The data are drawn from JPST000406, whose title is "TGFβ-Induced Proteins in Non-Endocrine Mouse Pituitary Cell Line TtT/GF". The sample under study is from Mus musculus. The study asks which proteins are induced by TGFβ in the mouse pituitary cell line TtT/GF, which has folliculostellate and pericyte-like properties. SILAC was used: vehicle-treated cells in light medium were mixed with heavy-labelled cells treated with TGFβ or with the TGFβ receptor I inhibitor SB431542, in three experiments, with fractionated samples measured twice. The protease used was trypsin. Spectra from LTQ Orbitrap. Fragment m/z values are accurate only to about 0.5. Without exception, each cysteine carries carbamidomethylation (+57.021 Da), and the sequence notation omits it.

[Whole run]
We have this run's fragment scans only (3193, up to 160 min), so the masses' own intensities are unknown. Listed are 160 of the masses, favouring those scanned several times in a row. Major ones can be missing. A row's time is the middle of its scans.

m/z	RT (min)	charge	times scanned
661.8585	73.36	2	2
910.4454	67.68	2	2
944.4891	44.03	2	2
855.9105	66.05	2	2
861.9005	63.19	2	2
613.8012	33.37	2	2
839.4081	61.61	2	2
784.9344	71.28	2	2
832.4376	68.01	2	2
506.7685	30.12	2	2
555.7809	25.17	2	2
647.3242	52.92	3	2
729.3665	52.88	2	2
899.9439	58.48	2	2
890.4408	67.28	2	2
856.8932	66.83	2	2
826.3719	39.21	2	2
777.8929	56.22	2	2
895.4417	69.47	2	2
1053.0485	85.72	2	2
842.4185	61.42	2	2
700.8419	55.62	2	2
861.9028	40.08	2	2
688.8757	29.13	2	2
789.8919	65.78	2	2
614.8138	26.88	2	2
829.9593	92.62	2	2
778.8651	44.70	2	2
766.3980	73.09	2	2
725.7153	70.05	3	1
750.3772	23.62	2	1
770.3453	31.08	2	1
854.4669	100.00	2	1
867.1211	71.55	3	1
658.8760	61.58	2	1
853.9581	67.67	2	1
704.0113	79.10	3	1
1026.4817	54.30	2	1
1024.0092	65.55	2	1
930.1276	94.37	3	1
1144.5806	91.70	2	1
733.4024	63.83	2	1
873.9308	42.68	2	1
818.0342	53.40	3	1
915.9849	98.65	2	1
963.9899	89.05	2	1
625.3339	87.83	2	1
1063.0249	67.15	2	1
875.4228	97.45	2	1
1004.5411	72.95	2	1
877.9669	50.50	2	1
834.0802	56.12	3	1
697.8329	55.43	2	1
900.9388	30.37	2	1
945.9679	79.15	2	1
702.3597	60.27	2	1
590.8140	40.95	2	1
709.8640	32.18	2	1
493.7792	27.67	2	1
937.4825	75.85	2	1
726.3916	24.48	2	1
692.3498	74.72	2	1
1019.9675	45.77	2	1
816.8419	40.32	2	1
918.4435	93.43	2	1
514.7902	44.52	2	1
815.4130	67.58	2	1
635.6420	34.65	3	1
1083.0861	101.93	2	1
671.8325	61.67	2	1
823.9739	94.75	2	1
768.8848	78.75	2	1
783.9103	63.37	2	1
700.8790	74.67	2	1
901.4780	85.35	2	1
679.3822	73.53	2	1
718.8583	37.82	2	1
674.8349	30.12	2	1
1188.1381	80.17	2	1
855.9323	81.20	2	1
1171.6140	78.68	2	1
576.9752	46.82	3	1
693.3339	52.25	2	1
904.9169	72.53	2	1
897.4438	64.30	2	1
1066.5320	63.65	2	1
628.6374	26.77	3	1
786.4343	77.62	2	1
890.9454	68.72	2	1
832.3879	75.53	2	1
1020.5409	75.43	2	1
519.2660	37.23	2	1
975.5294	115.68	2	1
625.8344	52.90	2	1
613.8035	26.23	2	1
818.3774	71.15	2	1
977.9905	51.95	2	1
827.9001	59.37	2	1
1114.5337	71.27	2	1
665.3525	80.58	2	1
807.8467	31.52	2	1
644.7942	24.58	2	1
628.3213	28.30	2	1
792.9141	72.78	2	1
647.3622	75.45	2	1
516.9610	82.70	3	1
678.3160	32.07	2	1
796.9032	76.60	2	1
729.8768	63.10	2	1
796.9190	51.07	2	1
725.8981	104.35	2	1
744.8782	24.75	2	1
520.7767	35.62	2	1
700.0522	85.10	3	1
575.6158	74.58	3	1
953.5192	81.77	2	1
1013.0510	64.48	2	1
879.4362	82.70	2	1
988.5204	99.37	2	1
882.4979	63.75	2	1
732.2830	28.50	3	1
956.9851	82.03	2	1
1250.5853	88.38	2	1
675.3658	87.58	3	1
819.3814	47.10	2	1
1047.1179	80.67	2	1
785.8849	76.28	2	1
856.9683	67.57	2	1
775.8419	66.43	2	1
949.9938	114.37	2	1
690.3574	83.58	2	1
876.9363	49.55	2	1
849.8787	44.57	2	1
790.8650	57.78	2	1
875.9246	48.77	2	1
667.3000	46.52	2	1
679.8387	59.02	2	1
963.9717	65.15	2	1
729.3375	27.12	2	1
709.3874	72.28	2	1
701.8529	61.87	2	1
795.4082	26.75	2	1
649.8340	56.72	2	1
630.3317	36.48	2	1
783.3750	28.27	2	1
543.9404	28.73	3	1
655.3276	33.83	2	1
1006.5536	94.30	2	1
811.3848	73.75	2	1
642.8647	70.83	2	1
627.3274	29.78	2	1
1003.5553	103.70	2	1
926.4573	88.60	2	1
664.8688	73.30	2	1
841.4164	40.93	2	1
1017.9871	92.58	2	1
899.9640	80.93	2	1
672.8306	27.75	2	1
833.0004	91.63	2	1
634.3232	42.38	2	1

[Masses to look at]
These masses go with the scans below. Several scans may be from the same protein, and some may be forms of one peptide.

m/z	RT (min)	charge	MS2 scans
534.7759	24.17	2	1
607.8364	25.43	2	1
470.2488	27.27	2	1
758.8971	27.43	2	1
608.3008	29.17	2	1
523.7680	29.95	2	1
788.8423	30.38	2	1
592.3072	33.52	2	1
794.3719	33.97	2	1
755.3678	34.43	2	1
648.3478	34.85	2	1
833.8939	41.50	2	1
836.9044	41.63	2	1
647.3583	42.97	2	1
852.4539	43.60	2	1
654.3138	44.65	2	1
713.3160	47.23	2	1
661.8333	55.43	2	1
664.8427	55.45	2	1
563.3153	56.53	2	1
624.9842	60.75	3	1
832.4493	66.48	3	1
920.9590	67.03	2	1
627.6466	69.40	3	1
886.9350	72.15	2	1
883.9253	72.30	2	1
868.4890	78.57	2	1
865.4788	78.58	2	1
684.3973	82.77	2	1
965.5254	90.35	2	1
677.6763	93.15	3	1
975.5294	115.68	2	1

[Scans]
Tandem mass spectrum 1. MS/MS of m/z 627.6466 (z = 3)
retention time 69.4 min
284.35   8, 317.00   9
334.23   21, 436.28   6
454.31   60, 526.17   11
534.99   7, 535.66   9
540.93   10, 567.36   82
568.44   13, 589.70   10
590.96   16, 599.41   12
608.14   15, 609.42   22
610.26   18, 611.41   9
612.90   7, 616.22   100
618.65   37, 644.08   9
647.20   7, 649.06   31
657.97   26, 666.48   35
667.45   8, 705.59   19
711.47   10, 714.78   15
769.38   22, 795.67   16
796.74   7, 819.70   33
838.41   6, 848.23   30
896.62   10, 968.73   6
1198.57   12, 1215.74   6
Proposed sequence: WGTDEDK(+6)FTEVLCLR(+6)
Confidence: 0.99
Fragment matches: 567.36 [y4], 454.31 [y3], 666.48 [y5], 819.70 [y13²⁺], 649.06 [b11-H2O²⁺], 848.23 [y14²⁺], 657.97 [b11²⁺], 769.38 [y12²⁺], 705.59 [b12-H2O²⁺], 795.67 [y6], 714.78 [b12²⁺], 568.44 [y4 iso1], 599.41 [b10-H2O²⁺], 1198.57 [b10-NH3], 896.62 [y7], 589.70 [y9²⁺], 711.47 [y11²⁺], 284.35 [y4²⁺], 667.45 [y5 iso1], 796.74 [y6 iso1], 647.20 [y10²⁺], 534.99 [b9-H2O²⁺], 838.41 [b7], 436.28 [y3-H2O], 1215.74 [b10]

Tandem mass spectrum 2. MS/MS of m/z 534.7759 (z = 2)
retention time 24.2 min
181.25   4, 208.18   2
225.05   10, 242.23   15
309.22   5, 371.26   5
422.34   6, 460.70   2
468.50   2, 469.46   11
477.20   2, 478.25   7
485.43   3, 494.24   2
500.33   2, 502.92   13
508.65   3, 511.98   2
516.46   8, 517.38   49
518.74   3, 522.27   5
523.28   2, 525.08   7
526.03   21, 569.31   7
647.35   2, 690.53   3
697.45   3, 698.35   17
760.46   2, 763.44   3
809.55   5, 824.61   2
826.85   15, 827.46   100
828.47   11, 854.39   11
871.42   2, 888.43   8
Proposed sequence: LQEEM(ox)LQR(+6)
Confidence: 0.99
Fragment matches: 827.46 [y6], 526.03 [precursor-H2O²⁺], 698.35 [y5], 242.23 [b2], 828.47 [y6 iso1], 469.46 [y7-H2O²⁺], 225.05 [b2-NH3], 888.43 [b7], 478.25 [y7²⁺], 569.31 [y4], 422.34 [y3], 309.22 [y2], 371.26 [b3], 809.55 [y6-H2O], 181.25 [y1], 760.46 [b6], 647.35 [b5], 871.42 [b7-NH3], 500.33 [b4]

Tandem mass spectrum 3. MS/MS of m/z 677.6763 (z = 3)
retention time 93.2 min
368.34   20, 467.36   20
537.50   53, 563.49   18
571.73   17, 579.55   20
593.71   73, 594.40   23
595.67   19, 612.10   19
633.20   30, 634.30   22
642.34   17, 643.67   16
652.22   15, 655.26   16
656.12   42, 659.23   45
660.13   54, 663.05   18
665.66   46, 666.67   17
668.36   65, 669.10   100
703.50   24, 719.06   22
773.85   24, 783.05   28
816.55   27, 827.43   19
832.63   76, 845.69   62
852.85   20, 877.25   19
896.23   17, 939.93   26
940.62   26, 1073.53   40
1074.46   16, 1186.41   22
Proposed sequence: NM(ox)AEQIIQEIYSQVQSK(+6)
Confidence: 0.90
Fragment matches: 832.63 [b14²⁺], 593.71 [b10²⁺], 845.69 [y7], 537.50 [b9²⁺], 1073.53 [b9], 783.05 [b13²⁺], 816.55 [b7], 939.93 [b16²⁺], 703.50 [b6], 719.06 [b12²⁺], 467.36 [y4], 368.34 [y3], 595.67 [y5], 1074.46 [b9 iso1]

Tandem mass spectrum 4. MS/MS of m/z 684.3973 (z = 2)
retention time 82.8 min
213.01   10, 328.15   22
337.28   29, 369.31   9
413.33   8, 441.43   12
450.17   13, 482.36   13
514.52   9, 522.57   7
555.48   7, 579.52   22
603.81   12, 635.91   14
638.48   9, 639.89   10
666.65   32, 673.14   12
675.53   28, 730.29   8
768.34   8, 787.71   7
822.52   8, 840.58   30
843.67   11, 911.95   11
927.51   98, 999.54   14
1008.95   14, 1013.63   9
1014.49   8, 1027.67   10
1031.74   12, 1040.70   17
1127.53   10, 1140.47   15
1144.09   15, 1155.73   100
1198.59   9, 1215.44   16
Proposed sequence: VLDLSNFEILAK(+6)
Confidence: 0.99
Fragment matches: 1155.73 [y10], 927.51 [y8], 840.58 [y7], 337.28 [y3], 675.53 [precursor-H2O²⁺], 328.15 [b3], 579.52 [y5], 1040.70 [y9], 450.17 [y4], 441.43 [b4], 1031.74 [b9], 1127.53 [b10-NH3], 213.01 [b2], 1198.59 [b11-NH3], 1013.63 [b9-H2O], 413.33 [a4], 822.52 [y7-H2O]

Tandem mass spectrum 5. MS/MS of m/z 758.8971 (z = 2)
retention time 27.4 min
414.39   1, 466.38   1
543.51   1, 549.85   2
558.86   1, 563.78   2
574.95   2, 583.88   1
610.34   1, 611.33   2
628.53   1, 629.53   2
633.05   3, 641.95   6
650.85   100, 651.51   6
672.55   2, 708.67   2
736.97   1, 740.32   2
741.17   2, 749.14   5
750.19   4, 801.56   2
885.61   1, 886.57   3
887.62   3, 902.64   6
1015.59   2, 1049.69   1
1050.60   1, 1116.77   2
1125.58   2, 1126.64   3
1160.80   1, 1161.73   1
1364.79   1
Proposed sequence: TDPSTLTEEEVR(+6)K(+6)
Confidence: 0.99
Fragment matches: 650.85 [y11²⁺], 641.95 [y11-H2O²⁺], 902.64 [y7], 1015.59 [y8], 801.56 [y6], 672.55 [y5], 414.39 [y3], 543.51 [y4], 1364.79 [b12]

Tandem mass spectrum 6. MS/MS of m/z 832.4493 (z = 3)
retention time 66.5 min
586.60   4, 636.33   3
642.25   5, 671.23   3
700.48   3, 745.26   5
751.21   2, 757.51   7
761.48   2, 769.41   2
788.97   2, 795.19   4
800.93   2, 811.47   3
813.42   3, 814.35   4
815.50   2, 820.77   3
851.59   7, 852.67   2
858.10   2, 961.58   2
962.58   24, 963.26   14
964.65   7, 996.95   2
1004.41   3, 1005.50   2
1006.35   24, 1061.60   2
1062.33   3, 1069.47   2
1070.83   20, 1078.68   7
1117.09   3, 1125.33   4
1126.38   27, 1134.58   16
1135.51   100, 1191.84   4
Proposed sequence: LIEESPIDEVVVTNTVPHELQK(+6)
Confidence: 0.90
Fragment matches: 1135.51 [y20²⁺], 1126.38 [y20-H2O²⁺], 1006.35 [y18²⁺], 962.58 [y17²⁺], 1070.83 [y19²⁺], 757.51 [y6], 1191.84 [y21²⁺]

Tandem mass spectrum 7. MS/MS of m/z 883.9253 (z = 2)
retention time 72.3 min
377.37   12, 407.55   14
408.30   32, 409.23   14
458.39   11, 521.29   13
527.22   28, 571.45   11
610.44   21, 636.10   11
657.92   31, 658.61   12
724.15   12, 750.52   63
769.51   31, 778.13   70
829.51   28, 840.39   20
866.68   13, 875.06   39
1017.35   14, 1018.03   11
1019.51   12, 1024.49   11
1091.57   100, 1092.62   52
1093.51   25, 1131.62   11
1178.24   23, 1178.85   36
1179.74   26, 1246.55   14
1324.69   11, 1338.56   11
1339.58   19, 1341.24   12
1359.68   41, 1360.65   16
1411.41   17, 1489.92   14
Proposed sequence: VLSECSPLMNDIFNK
Confidence: 0.99
Fragment matches: 1091.57 [y9], 778.13 [y13²⁺], 750.52 [y6], 1092.62 [y9 iso1], 1359.68 [b12], 875.06 [precursor-H2O²⁺], 1178.85 [y10], 408.30 [y3], 1179.74 [y10 iso1], 1360.65 [b12 iso1], 1246.55 [b11], 1017.35 [b9], 521.29 [y4], 1131.62 [b10], 1338.56 [y11], 571.45 [b5-H2O]

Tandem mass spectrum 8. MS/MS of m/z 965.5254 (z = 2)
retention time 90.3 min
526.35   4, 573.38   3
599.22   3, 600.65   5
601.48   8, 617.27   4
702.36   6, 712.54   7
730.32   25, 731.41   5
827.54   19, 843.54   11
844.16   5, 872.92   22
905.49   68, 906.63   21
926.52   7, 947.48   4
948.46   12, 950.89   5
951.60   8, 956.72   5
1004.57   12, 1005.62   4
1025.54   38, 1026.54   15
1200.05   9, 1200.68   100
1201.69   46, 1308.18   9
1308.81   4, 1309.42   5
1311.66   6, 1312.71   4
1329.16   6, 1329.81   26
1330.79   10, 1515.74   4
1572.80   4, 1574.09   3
Proposed sequence: LMLGWEPVVPLEEGLNK(+6)
Confidence: 0.99
Fragment matches: 1200.68 [y11], 905.49 [y8], 1201.69 [y11 iso1], 1025.54 [b9], 1329.81 [y12], 730.32 [b6], 906.63 [y8 iso1], 827.54 [b7], 1026.54 [b9 iso1], 1004.57 [y9], 843.54 [y15²⁺], 1330.79 [y12 iso1], 926.52 [b8], 702.36 [a6], 1311.66 [y12-H2O], 956.72 [precursor-H2O²⁺], 731.41 [b6 iso1], 1005.62 [y9 iso1], 1572.80 [y14], 1515.74 [y13], 573.38 [a5]

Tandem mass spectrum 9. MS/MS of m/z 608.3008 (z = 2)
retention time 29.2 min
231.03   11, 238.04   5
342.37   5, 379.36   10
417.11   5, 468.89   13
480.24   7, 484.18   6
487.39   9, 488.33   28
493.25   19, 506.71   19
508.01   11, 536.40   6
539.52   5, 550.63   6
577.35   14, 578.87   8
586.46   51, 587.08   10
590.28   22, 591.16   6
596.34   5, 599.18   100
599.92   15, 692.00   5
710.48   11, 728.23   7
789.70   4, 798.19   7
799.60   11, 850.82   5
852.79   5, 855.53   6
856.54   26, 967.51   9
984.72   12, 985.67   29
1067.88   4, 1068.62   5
Proposed sequence: TEEGPTLSYGR(+6)
Confidence: 0.99
Fragment matches: 599.18 [precursor-H2O²⁺], 985.67 [y9], 488.33 [y4], 856.54 [y8], 493.25 [y9²⁺], 231.03 [b2], 710.48 [b7-H2O], 799.60 [y7], 967.51 [y9-H2O], 728.23 [b7], 238.04 [y2], 417.11 [b4], 342.37 [b3-H2O]

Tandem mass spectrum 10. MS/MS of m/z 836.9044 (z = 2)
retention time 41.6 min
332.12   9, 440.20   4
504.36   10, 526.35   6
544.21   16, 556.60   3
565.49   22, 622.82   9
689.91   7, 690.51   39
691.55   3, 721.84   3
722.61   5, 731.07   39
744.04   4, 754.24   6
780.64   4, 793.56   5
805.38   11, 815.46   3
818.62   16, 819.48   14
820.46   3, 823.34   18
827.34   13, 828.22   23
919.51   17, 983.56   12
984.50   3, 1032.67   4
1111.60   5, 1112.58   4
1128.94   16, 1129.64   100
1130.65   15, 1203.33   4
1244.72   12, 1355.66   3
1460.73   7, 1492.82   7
Proposed sequence: LVSEDPINDGEWHR(+6)
Confidence: 0.99
Fragment matches: 1129.64 [y9], 690.51 [y5], 731.07 [y12²⁺], 828.22 [precursor-H2O²⁺], 565.49 [y9²⁺], 919.51 [y7], 544.21 [b5], 1130.65 [y9 iso1], 1244.72 [y10], 983.56 [b9], 805.38 [y6], 504.36 [y3], 622.82 [y10²⁺], 1492.82 [b13], 1460.73 [y12], 526.35 [b5-H2O], 754.24 [b7], 1111.60 [y9-H2O], 1032.67 [y8], 780.64 [y13²⁺], 556.60 [y9-H2O²⁺], 691.55 [y5 iso1], 984.50 [b9 iso1]

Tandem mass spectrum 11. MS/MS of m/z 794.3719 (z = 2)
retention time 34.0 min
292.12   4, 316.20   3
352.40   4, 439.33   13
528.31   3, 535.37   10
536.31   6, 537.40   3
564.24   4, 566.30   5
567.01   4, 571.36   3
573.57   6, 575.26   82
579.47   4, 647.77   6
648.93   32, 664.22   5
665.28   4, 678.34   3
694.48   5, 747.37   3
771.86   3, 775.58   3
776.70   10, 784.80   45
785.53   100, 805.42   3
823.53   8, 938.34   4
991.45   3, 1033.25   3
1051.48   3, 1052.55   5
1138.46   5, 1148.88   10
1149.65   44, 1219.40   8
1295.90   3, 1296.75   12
Proposed sequence: QYFPNDEDQVGAAK(+6)
Confidence: 0.99
Fragment matches: 785.53 [precursor-H2O²⁺], 575.26 [y11²⁺], 1149.65 [y11], 648.93 [y12²⁺], 439.33 [b3], 1296.75 [y12], 823.53 [y8], 536.31 [b4], 694.48 [y7], 1052.55 [y10], 292.12 [b2], 579.47 [y6], 352.40 [y4], 991.45 [b8-H2O], 747.37 [b6-H2O], 805.42 [y8-H2O]

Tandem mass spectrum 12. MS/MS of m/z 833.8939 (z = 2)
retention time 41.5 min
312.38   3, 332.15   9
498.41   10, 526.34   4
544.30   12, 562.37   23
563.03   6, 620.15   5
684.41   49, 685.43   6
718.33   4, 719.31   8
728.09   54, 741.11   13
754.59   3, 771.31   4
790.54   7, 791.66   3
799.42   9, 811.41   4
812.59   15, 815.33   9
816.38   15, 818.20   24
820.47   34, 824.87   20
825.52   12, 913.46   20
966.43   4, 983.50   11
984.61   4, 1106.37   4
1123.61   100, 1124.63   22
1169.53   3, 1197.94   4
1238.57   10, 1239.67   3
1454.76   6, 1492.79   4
Relative to scan 10, this peptide measures about 6.02 Da lighter. The peaks in common include that scan's b5, b7, b9 and b13. Shifted by that mass: that scan's y3 to 498.41, y5 to 684.41, y6 to 799.42, y7 to 913.46, y9 to 1123.61.
Proposed sequence: LVSEDPINDGEWHR
Confidence: 0.99
Fragment matches: 1123.61 [y9], 728.09 [y12²⁺], 684.41 [y5], 562.37 [y9²⁺], 1124.63 [y9 iso1], 824.87 [precursor-H2O²⁺], 913.46 [y7], 544.30 [b5], 983.50 [b9], 498.41 [y3], 1238.57 [y10], 799.42 [y6], 685.43 [y5 iso1], 1454.76 [y12], 526.34 [b5-H2O], 966.43 [b9-NH3], 1492.79 [b13], 984.61 [b9 iso1], 754.59 [b7], 1169.53 [b11], 312.38 [y2], 1239.67 [y10 iso1]

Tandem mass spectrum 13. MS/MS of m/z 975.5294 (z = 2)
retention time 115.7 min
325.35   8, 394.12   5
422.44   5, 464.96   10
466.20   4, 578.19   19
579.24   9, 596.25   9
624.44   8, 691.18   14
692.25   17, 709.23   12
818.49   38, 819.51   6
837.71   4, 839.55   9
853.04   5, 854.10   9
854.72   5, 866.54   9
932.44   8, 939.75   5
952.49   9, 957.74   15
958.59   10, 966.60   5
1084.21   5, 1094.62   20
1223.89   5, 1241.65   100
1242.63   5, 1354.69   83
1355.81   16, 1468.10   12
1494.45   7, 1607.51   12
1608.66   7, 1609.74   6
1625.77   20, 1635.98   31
Proposed sequence: ENAPAIIFIDEIDAIATK(+6)
Confidence: 0.99
Fragment matches: 1241.65 [y11], 1354.69 [y12], 818.49 [y15²⁺], 1635.98 [y15], 1094.62 [y10], 1625.77 [b15], 578.19 [b6-H2O], 692.25 [b7-NH3], 1355.81 [y12 iso1], 691.18 [b7-H2O], 709.23 [b7], 1468.10 [y13], 596.25 [b6], 839.55 [b8-NH3], 952.49 [b9-NH3], 854.10 [y16²⁺], 866.54 [y8], 624.44 [y6], 325.35 [y3], 1223.89 [y11-H2O], 1242.63 [y11 iso1], 966.60 [precursor-H2O²⁺], 394.12 [b4-H2O]

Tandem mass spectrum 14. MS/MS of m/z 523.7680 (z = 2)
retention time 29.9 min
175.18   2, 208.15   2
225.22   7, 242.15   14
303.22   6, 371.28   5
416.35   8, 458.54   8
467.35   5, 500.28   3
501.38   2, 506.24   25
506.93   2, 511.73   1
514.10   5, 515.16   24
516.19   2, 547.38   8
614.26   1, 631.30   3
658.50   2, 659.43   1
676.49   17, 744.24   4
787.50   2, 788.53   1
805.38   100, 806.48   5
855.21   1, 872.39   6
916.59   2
Against scan 2, the neutral mass is about 22.02 Da lighter. The peaks in common include that scan's b2, b3 and b4. Moved by the same mass, divided by the ion's charge: scan 2's y4 to 547.38, y5 to 676.49, y6 to 805.38, y7²⁺ to 467.35.
Proposed sequence: LQEEMLQR
Confidence: 0.99
Fragment matches: 805.38 [y6], 676.49 [y5], 242.15 [b2], 458.54 [y7-H2O²⁺], 547.38 [y4], 416.35 [y3], 225.22 [b2-NH3], 872.39 [b7], 303.22 [y2], 467.35 [y7²⁺], 806.48 [y6 iso1], 371.28 [b3], 500.28 [b4], 631.30 [b5], 175.18 [y1], 787.50 [y6-H2O], 916.59 [y7-NH3], 614.26 [b5-NH3], 788.53 [y6-H2O iso1]

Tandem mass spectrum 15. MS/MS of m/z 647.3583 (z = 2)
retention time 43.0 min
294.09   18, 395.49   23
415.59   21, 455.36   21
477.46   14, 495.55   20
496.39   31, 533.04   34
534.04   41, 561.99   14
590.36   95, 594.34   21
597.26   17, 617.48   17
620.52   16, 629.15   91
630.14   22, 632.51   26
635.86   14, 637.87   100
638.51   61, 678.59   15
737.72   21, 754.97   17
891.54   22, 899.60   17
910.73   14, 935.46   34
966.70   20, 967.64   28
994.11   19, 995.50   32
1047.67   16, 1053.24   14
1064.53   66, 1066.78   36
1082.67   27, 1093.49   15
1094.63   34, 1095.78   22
Proposed sequence: AQVEQELTTLR(+6)
Confidence: 0.40
Fragment matches: 637.87 [precursor-H2O²⁺], 1094.63 [y9], 995.50 [y8], 496.39 [y4], 395.49 [y3], 1095.78 [y9 iso1], 294.09 [y2], 899.60 [b8]

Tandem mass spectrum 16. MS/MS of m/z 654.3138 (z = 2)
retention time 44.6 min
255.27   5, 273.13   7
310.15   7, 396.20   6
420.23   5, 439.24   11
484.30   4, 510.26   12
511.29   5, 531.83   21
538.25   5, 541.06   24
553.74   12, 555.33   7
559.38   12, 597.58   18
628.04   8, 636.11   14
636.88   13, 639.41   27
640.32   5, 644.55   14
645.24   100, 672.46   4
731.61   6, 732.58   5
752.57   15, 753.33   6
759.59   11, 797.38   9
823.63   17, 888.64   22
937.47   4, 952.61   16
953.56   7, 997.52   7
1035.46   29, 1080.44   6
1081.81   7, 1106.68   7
Proposed sequence: NSAFESLYQDK(+6)
Confidence: 0.99
Fragment matches: 645.24 [precursor-H2O²⁺], 1035.46 [y8], 888.64 [y7], 597.58 [y10²⁺], 636.11 [b6], 553.74 [y9²⁺], 559.38 [y4], 759.59 [y6], 273.13 [b3], 1106.68 [y9], 396.20 [y3], 420.23 [b4], 255.27 [b3-H2O], 672.46 [y5]

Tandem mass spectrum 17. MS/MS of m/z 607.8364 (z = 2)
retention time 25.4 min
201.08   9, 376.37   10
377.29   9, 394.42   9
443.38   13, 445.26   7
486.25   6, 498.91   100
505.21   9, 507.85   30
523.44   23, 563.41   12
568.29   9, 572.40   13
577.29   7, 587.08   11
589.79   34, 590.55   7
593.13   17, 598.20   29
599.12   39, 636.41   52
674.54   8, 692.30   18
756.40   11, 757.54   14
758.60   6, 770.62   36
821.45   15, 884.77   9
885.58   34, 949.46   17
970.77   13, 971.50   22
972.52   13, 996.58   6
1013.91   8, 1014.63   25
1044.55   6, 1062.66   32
Proposed sequence: AEEDK(+6)LEQIK(+6)
Confidence: 0.99
Fragment matches: 498.91 [y8-H2O²⁺], 636.41 [y5], 599.12 [precursor-H2O²⁺], 770.62 [y6], 885.58 [y7], 1062.66 [b9], 507.85 [y8²⁺], 1014.63 [y8], 523.44 [y4], 692.30 [b6], 949.46 [b8], 821.45 [b7], 443.38 [y7²⁺], 572.40 [y9²⁺], 563.41 [y9-H2O²⁺], 376.37 [y3-H2O], 201.08 [b2], 394.42 [y3], 445.26 [b4], 1044.55 [b9-H2O], 996.58 [y8-H2O]

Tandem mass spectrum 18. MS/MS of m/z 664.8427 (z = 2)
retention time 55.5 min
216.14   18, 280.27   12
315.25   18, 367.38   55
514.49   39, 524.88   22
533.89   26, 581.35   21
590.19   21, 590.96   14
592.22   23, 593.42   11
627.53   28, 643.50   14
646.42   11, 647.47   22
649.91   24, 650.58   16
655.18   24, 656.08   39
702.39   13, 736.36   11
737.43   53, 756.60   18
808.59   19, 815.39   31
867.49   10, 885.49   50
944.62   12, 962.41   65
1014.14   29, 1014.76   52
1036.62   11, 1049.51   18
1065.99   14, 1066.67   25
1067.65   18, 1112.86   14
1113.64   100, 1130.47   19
Proposed sequence: SQVEEELFSVR(+6)
Confidence: 0.99
Fragment matches: 1113.64 [y9], 962.41 [b8], 367.38 [y3], 1014.76 [y8], 885.49 [y7], 656.08 [precursor-H2O²⁺], 514.49 [y4], 815.39 [b7], 627.53 [y5], 1130.47 [b10-H2O], 756.60 [y6], 315.25 [b3], 1049.51 [b9], 216.14 [b2], 702.39 [b6], 944.62 [b8-H2O], 280.27 [y2], 867.49 [y7-H2O]

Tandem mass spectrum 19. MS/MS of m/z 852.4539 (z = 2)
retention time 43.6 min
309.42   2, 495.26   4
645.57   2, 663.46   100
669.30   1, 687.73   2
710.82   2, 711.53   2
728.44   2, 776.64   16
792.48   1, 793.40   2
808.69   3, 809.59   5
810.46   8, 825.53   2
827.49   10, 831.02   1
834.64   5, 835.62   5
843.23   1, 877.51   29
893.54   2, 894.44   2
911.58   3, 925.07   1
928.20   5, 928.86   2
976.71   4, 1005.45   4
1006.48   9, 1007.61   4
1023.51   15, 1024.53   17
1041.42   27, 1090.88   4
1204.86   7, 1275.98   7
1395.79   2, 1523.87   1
Proposed sequence: SELVANNVTLPAGEQR(+6)
Confidence: 0.99
Fragment matches: 663.46 [y6], 877.51 [y8], 1041.42 [b10], 1024.53 [b10-NH3], 776.64 [y7], 1023.51 [b10-H2O], 827.49 [b8], 810.46 [b8-NH3], 1275.98 [y12], 1204.86 [y11], 809.59 [b8-H2O], 976.71 [y9], 1090.88 [y10], 495.26 [y4], 911.58 [b9-NH3], 1395.79 [b14], 728.44 [b7], 1523.87 [b15]

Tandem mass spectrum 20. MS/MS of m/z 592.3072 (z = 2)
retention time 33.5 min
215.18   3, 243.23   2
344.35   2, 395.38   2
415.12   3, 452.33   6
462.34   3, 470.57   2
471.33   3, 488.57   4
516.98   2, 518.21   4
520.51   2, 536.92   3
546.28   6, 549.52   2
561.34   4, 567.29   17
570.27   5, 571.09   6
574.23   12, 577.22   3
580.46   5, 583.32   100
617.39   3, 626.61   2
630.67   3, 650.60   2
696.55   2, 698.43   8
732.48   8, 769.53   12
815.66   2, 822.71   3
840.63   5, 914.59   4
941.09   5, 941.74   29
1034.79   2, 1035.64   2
Proposed sequence: IETAAMDGTLR(+6)
Confidence: 0.99
Fragment matches: 583.32 [precursor-H2O²⁺], 941.74 [y9], 567.29 [y5], 769.53 [y7], 698.43 [y6], 732.48 [b7], 452.33 [y4], 840.63 [y8], 471.33 [y9²⁺], 415.12 [b4], 617.39 [b6], 215.18 [a2], 243.23 [b2], 549.52 [y5-H2O], 395.38 [y3], 344.35 [b3]

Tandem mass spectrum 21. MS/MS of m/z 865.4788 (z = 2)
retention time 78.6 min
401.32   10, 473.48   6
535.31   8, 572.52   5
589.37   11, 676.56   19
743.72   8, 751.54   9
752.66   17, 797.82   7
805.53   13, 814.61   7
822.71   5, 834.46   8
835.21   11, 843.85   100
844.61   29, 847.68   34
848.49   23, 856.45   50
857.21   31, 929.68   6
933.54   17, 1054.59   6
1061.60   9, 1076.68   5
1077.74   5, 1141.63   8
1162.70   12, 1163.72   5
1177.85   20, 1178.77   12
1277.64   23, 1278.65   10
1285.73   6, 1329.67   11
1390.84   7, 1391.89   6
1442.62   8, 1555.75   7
Proposed sequence: LLLLDTQQESGMLLR
Confidence: 0.99
Fragment matches: 856.45 [precursor-H2O²⁺], 1277.64 [y11], 676.56 [y6], 933.54 [y8], 752.66 [y13²⁺], 805.53 [y7], 1162.70 [y10], 589.37 [y5], 1329.67 [b12], 401.32 [y3], 1278.65 [y11 iso1], 1061.60 [y9], 1141.63 [b10], 1390.84 [y12], 1555.75 [b14], 1054.59 [b9], 1391.89 [y12 iso1], 1163.72 [y10 iso1]

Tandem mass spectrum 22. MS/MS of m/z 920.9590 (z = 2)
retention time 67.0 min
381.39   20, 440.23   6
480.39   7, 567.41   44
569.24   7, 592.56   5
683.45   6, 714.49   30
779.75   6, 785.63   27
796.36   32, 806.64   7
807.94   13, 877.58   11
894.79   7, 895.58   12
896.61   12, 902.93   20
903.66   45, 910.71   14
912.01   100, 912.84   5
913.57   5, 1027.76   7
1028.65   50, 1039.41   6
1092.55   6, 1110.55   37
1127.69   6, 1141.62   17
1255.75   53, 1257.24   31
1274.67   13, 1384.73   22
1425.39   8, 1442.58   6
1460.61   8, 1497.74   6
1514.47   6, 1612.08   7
Proposed sequence: QTNLENLDQAFSVAER(+6)
Confidence: 0.99
Fragment matches: 912.01 [precursor-H2O²⁺], 1255.75 [y11], 1028.65 [y9], 567.41 [y5], 1110.55 [b10-NH3], 714.49 [y6], 785.63 [y7], 1384.73 [y12], 381.39 [y3], 1141.62 [y10], 1274.67 [b11], 896.61 [y8-NH3], 895.58 [y8-H2O], 1460.61 [b13], 806.64 [y14²⁺], 569.24 [b5-NH3], 480.39 [y4], 1612.08 [y14], 1127.69 [b10], 1497.74 [y13], 1039.41 [b9-NH3], 440.23 [b4-NH3], 683.45 [b6-NH3], 913.57 [y8]

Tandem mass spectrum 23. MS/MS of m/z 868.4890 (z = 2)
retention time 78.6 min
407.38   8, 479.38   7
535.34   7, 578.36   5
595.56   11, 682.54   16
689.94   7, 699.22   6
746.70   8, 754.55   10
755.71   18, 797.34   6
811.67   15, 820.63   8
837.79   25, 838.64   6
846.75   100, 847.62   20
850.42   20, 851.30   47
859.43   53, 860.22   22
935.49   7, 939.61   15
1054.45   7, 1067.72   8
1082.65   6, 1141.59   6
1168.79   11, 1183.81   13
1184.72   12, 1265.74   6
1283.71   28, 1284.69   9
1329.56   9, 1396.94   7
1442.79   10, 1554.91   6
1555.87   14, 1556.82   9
Compared with scan 21, the neutral mass is about 6.02 Da heavier. The peaks in common include scan 21's b9, b10, b12 and b14. Shifted by that mass: scan 21's y3 to 407.38, y5 to 595.56, y6 to 682.54, y7 to 811.67, y8 to 939.61.
Proposed sequence: LLLLDTQQESGMLLR(+6)
Confidence: 0.99
Fragment matches: 859.43 [precursor-H2O²⁺], 1283.71 [y11], 755.71 [y13²⁺], 682.54 [y6], 939.61 [y8], 811.67 [y7], 1555.87 [b14], 1168.79 [y10], 595.56 [y5], 1442.79 [b13], 1284.69 [y11 iso1], 1329.56 [b12], 1556.82 [b14 iso1], 407.38 [y3], 1067.72 [y9], 746.70 [y13-H2O²⁺], 1396.94 [y12], 689.94 [y12-H2O²⁺], 1054.45 [b9], 1141.59 [b10], 1265.74 [y11-H2O], 797.34 [b7], 699.22 [y12²⁺], 578.36 [y5-NH3]

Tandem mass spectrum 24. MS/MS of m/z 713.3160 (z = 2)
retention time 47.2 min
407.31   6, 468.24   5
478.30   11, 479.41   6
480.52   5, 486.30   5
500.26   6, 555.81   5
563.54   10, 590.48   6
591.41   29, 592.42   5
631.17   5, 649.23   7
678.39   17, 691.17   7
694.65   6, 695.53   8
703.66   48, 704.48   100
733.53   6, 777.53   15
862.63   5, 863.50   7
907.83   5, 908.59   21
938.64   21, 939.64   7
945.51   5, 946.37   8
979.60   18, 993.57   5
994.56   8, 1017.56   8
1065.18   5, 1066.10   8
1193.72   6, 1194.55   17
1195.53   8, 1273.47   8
Proposed sequence: EDAMAMVDHCLK(+6)
Confidence: 0.99
Fragment matches: 704.48 [precursor-H2O²⁺], 591.41 [y10²⁺], 908.59 [y7], 979.60 [y8], 678.39 [y5], 777.53 [y6], 563.54 [y4], 1273.47 [b11], 863.50 [b8], 500.26 [b5-H2O], 555.81 [y9²⁺]

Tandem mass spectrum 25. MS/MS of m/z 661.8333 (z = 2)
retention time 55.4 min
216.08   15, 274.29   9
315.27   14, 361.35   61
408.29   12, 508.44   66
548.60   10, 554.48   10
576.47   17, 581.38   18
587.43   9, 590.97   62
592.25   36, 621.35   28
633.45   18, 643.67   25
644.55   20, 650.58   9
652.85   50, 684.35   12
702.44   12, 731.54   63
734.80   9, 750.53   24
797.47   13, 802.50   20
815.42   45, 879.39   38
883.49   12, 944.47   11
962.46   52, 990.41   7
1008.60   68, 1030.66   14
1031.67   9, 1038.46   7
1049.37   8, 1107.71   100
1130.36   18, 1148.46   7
Compared with scan 18, this peptide measures about 6.02 Da lighter. Recurring here: scan 18's b2, b3, b6, b7 and b8. Moved by the same mass: scan 18's y2 to 274.29, y3 to 361.35, y4 to 508.44, y5 to 621.35, y6 to 750.53.
Proposed sequence: SQVEEELFSVR
Confidence: 0.99
Fragment matches: 1107.71 [y9], 1008.60 [y8], 508.44 [y4], 361.35 [y3], 962.46 [b8], 652.85 [precursor-H2O²⁺], 815.42 [b7], 879.39 [y7], 621.35 [y5], 750.53 [y6], 216.08 [b2], 315.27 [b3], 797.47 [b7-H2O], 684.35 [b6-H2O], 702.44 [b6], 944.47 [b8-H2O], 554.48 [y9²⁺], 274.29 [y2], 990.41 [y8-H2O], 1148.46 [b10]

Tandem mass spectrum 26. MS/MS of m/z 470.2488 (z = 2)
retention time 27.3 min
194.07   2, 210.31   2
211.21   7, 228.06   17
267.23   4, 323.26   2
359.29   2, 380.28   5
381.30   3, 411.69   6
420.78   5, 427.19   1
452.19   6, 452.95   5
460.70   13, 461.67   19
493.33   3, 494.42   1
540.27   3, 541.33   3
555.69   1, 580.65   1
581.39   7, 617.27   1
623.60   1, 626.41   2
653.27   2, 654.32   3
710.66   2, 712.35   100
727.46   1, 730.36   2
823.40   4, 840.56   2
Proposed sequence: VQMEELGK(+6)
Confidence: 0.99
Fragment matches: 712.35 [y6], 228.06 [b2], 211.21 [b2-NH3], 581.39 [y5], 452.19 [y4], 420.78 [y7²⁺], 823.40 [y7-NH3], 323.26 [y3], 730.36 [b6], 840.56 [y7], 617.27 [b5]

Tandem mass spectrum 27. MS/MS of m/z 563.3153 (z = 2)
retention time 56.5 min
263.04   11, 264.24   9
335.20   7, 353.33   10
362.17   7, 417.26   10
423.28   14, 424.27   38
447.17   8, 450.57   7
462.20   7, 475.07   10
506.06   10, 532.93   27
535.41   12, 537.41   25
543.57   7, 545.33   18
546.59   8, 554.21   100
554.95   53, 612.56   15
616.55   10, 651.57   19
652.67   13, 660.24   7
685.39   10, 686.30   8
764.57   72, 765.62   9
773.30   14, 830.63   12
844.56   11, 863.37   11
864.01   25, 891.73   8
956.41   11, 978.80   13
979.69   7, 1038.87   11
Proposed sequence: FDVINLAAEK(+6)
Confidence: 0.99
Fragment matches: 554.21 [precursor-H2O²⁺], 764.57 [y7], 424.27 [y4], 537.41 [y5], 651.57 [y6], 978.80 [y9], 263.04 [b2], 863.37 [y8], 844.56 [b8], 353.33 [y3], 685.39 [b6-NH3], 765.62 [y7 iso1], 447.17 [a4], 362.17 [b3], 335.20 [y3-H2O], 979.69 [y9 iso1]

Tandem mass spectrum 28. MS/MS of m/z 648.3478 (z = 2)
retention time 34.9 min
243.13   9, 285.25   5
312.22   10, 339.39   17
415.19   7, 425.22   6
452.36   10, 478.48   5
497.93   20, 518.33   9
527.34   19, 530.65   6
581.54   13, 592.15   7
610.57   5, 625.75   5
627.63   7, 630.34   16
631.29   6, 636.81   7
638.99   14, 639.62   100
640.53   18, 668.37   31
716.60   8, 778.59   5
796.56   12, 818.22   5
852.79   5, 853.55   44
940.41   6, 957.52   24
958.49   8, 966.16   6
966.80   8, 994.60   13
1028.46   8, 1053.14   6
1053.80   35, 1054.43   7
Proposed sequence: LESLGQSELASR(+6)
Confidence: 0.99
Fragment matches: 639.62 [precursor-H2O²⁺], 853.55 [y8], 1053.80 [y10], 668.37 [y6], 957.52 [b9], 527.34 [y10²⁺], 339.39 [y3], 581.54 [y5], 796.56 [y7], 452.36 [y4], 312.22 [b3-H2O], 518.33 [y10-H2O²⁺], 243.13 [b2], 958.49 [b9 iso1], 1028.46 [b10], 966.80 [y9], 592.15 [y11²⁺], 940.41 [b9-NH3], 425.22 [b4-H2O], 610.57 [b6-H2O], 778.59 [y7-H2O]

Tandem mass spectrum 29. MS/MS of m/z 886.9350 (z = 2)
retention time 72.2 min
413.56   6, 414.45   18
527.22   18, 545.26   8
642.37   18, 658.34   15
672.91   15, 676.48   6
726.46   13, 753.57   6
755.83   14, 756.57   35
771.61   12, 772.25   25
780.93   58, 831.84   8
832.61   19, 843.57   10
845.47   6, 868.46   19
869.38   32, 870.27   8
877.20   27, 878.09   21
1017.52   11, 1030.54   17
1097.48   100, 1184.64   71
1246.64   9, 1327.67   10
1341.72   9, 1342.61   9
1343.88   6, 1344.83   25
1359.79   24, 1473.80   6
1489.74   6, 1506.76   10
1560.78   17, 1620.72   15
Compared with scan 7, the neutral mass is about 6.02 Da heavier. Recurring here: scan 7's b9, b11 and b12. Moved by the same mass: that scan's y3 to 414.45, y4 to 527.22, y6 to 756.57, y9 to 1097.48, y10 to 1184.64.
Proposed sequence: VLSECSPLMNDIFNK(+6)
Confidence: 0.99
Fragment matches: 1097.48 [y9], 1184.64 [y10], 780.93 [y13²⁺], 756.57 [y6], 1344.83 [y11], 1359.79 [b12], 868.46 [b8-H2O], 414.45 [y3], 642.37 [y5], 527.22 [y4], 1560.78 [y13], 658.34 [b6-H2O], 672.91 [y11²⁺], 1620.72 [b14], 1017.52 [b9], 1327.67 [y11-NH3], 1506.76 [b13], 1341.72 [b12-H2O], 1246.64 [b11], 1473.80 [y12], 676.48 [b6], 1489.74 [b13-NH3]

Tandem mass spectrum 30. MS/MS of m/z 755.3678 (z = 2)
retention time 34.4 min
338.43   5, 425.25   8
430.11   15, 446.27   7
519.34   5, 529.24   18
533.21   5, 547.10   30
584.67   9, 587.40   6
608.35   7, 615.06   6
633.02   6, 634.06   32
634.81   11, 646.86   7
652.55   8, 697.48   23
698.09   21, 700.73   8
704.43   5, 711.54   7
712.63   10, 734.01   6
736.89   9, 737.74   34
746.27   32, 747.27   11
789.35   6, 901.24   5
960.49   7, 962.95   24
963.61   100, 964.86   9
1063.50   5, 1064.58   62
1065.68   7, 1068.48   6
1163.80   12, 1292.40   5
Proposed sequence: GCEVTPDVNISGQK(+6)
Confidence: 0.99
Fragment matches: 963.61 [y9], 1064.58 [y10], 746.27 [precursor-H2O²⁺], 547.10 [b5], 529.24 [b5-H2O], 1163.80 [y11], 425.25 [y4], 652.55 [y6], 446.27 [b4], 1065.68 [y10 iso1], 646.86 [y12²⁺], 1068.48 [b10-NH3], 533.21 [y10²⁺], 519.34 [a5], 338.43 [y3]

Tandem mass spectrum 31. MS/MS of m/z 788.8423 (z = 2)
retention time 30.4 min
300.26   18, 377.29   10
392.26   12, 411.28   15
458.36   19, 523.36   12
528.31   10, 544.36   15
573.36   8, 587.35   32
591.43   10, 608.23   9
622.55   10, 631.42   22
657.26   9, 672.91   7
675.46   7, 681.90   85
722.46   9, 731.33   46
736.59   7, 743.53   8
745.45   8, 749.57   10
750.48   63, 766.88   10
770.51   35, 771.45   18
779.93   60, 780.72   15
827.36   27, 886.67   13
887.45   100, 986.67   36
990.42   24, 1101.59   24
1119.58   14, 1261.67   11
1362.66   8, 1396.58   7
Proposed sequence: DVTCDVHYENYR(+6)
Confidence: 0.99
Fragment matches: 887.45 [y6], 681.90 [y10²⁺], 750.48 [y5], 779.93 [precursor-H2O²⁺], 731.33 [y11²⁺], 986.67 [y7], 587.35 [y4], 827.36 [b7], 1101.59 [y8], 990.42 [b8], 631.42 [y9²⁺], 458.36 [y3], 1119.58 [b9], 1261.67 [y9], 591.43 [b5], 622.55 [y9-H2O²⁺], 722.46 [y11-H2O²⁺], 1362.66 [y10], 573.36 [b5-H2O], 1396.58 [b11], 672.91 [y10-H2O²⁺]

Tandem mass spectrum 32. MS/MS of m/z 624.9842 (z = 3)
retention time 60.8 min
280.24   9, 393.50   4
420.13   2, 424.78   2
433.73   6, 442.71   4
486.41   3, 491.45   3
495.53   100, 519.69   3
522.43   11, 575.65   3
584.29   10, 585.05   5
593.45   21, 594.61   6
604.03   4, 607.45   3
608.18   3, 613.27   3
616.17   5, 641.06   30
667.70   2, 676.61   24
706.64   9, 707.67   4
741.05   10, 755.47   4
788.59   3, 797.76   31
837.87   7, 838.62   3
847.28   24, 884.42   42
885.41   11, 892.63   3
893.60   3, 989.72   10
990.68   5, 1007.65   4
Proposed sequence: GSDHSASLEPGELAELVR(+6)
Confidence: 0.99
Fragment matches: 495.53 [y9²⁺], 884.42 [b9], 797.76 [b16²⁺], 641.06 [b13²⁺], 847.28 [b17²⁺], 676.61 [b14²⁺], 593.45 [y5], 522.43 [y4], 885.41 [b9 iso1], 741.05 [b15²⁺], 989.72 [y9], 584.29 [b12²⁺], 280.24 [y2], 706.64 [y6], 594.61 [y5 iso1], 990.68 [y9 iso1], 755.47 [b8], 393.50 [y3], 442.71 [b9²⁺], 707.67 [y6 iso1], 788.59 [b16-H2O²⁺], 486.41 [y9-H2O²⁺], 892.63 [y8], 491.45 [b10²⁺], 607.45 [y11-H2O²⁺]

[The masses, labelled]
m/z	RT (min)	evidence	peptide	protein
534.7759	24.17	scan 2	LQEEM(ox)LQR(+6)	Vim
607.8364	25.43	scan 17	AEEDK(+6)LEQIK(+6)	P4ha1
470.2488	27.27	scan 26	VQMEELGK(+6)	Plec
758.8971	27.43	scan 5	TDPSTLTEEEVR(+6)K(+6)	Mthfd1l
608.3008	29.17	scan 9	TEEGPTLSYGR(+6)	Matr3
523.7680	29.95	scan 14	LQEEMLQR	Vim
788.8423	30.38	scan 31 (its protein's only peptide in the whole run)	DVTCDVHYENYR(+6)	Septin5 (rests on one peptide)
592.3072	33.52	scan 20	IETAAMDGTLR(+6)	Lrp1
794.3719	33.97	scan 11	QYFPNDEDQVGAAK(+6)	P4ha1
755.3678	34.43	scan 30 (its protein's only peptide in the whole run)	GCEVTPDVNISGQK(+6)	Fermt2 (rests on one peptide)
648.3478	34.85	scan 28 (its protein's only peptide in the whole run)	LESLGQSELASR(+6)	Spg21 (rests on one peptide)
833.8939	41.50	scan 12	LVSEDPINDGEWHR	a variant or close relative of Hspg2
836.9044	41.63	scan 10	LVSEDPINDGEWHR(+6)	a variant or close relative of Hspg2
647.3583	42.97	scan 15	AQVEQELTTLR(+6) (only a guess)	Plec, if the peptide is right
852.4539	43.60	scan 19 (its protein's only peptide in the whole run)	SELVANNVTLPAGEQR(+6)	Tmpo (rests on one peptide)
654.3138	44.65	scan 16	NSAFESLYQDK(+6)	Snrnp200
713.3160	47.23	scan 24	EDAMAMVDHCLK(+6)	Matr3
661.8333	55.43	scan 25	SQVEEELFSVR	Plec
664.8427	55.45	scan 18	SQVEEELFSVR(+6)	Plec
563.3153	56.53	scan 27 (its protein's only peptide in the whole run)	FDVINLAAEK(+6)	Prkag1 (or a close relative) (rests on one peptide)
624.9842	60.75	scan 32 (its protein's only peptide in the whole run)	GSDHSASLEPGELAELVR(+6)	Nans (rests on one peptide)
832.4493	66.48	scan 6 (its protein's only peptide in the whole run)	LIEESPIDEVVVTNTVPHELQK(+6)	Prpsap1 (rests on one peptide)
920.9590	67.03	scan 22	QTNLENLDQAFSVAER(+6)	Plec
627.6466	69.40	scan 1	WGTDEDK(+6)FTEVLCLR(+6)	Anxa3
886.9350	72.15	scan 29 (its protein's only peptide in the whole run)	VLSECSPLMNDIFNK(+6)	Copb1 (rests on one peptide)
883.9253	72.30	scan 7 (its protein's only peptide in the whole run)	VLSECSPLMNDIFNK	Copb1 (rests on one peptide)
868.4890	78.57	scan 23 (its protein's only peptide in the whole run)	LLLLDTQQESGMLLR(+6)	Tsr1 (rests on one peptide)
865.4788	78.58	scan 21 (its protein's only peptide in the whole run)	LLLLDTQQESGMLLR	Tsr1 (rests on one peptide)
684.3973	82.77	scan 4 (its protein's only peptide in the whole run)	VLDLSNFEILAK(+6)	Birc6 (rests on one peptide)
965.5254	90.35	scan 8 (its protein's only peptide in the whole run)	LMLGWEPVVPLEEGLNK(+6)	Uxs1 (rests on one peptide)
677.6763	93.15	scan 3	NM(ox)AEQIIQEIYSQVQSK(+6)	Tkt
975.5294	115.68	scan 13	ENAPAIIFIDEIDAIATK(+6)	Psmc4

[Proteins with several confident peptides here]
- Scans 9 and 24: 2 peptides of Matrin-3 (Matr3, Q8K310). These scans cover residues 150-160 and 543-554 of its 846 residues.
- Scans 11 and 17: 2 peptides of Prolyl 4-hydroxylase subunit alpha-1 (P4ha1, Q60715). These scans cover residues 48-57 and 119-132 of its 534 residues.
- Scans 18, 22, 25 and 26: 3 peptides of Plectin (Plec, Q9QXS1). These scans cover residues 361-376 and 2369-2387 of its 4691 residues. Scan 15 may belong here too.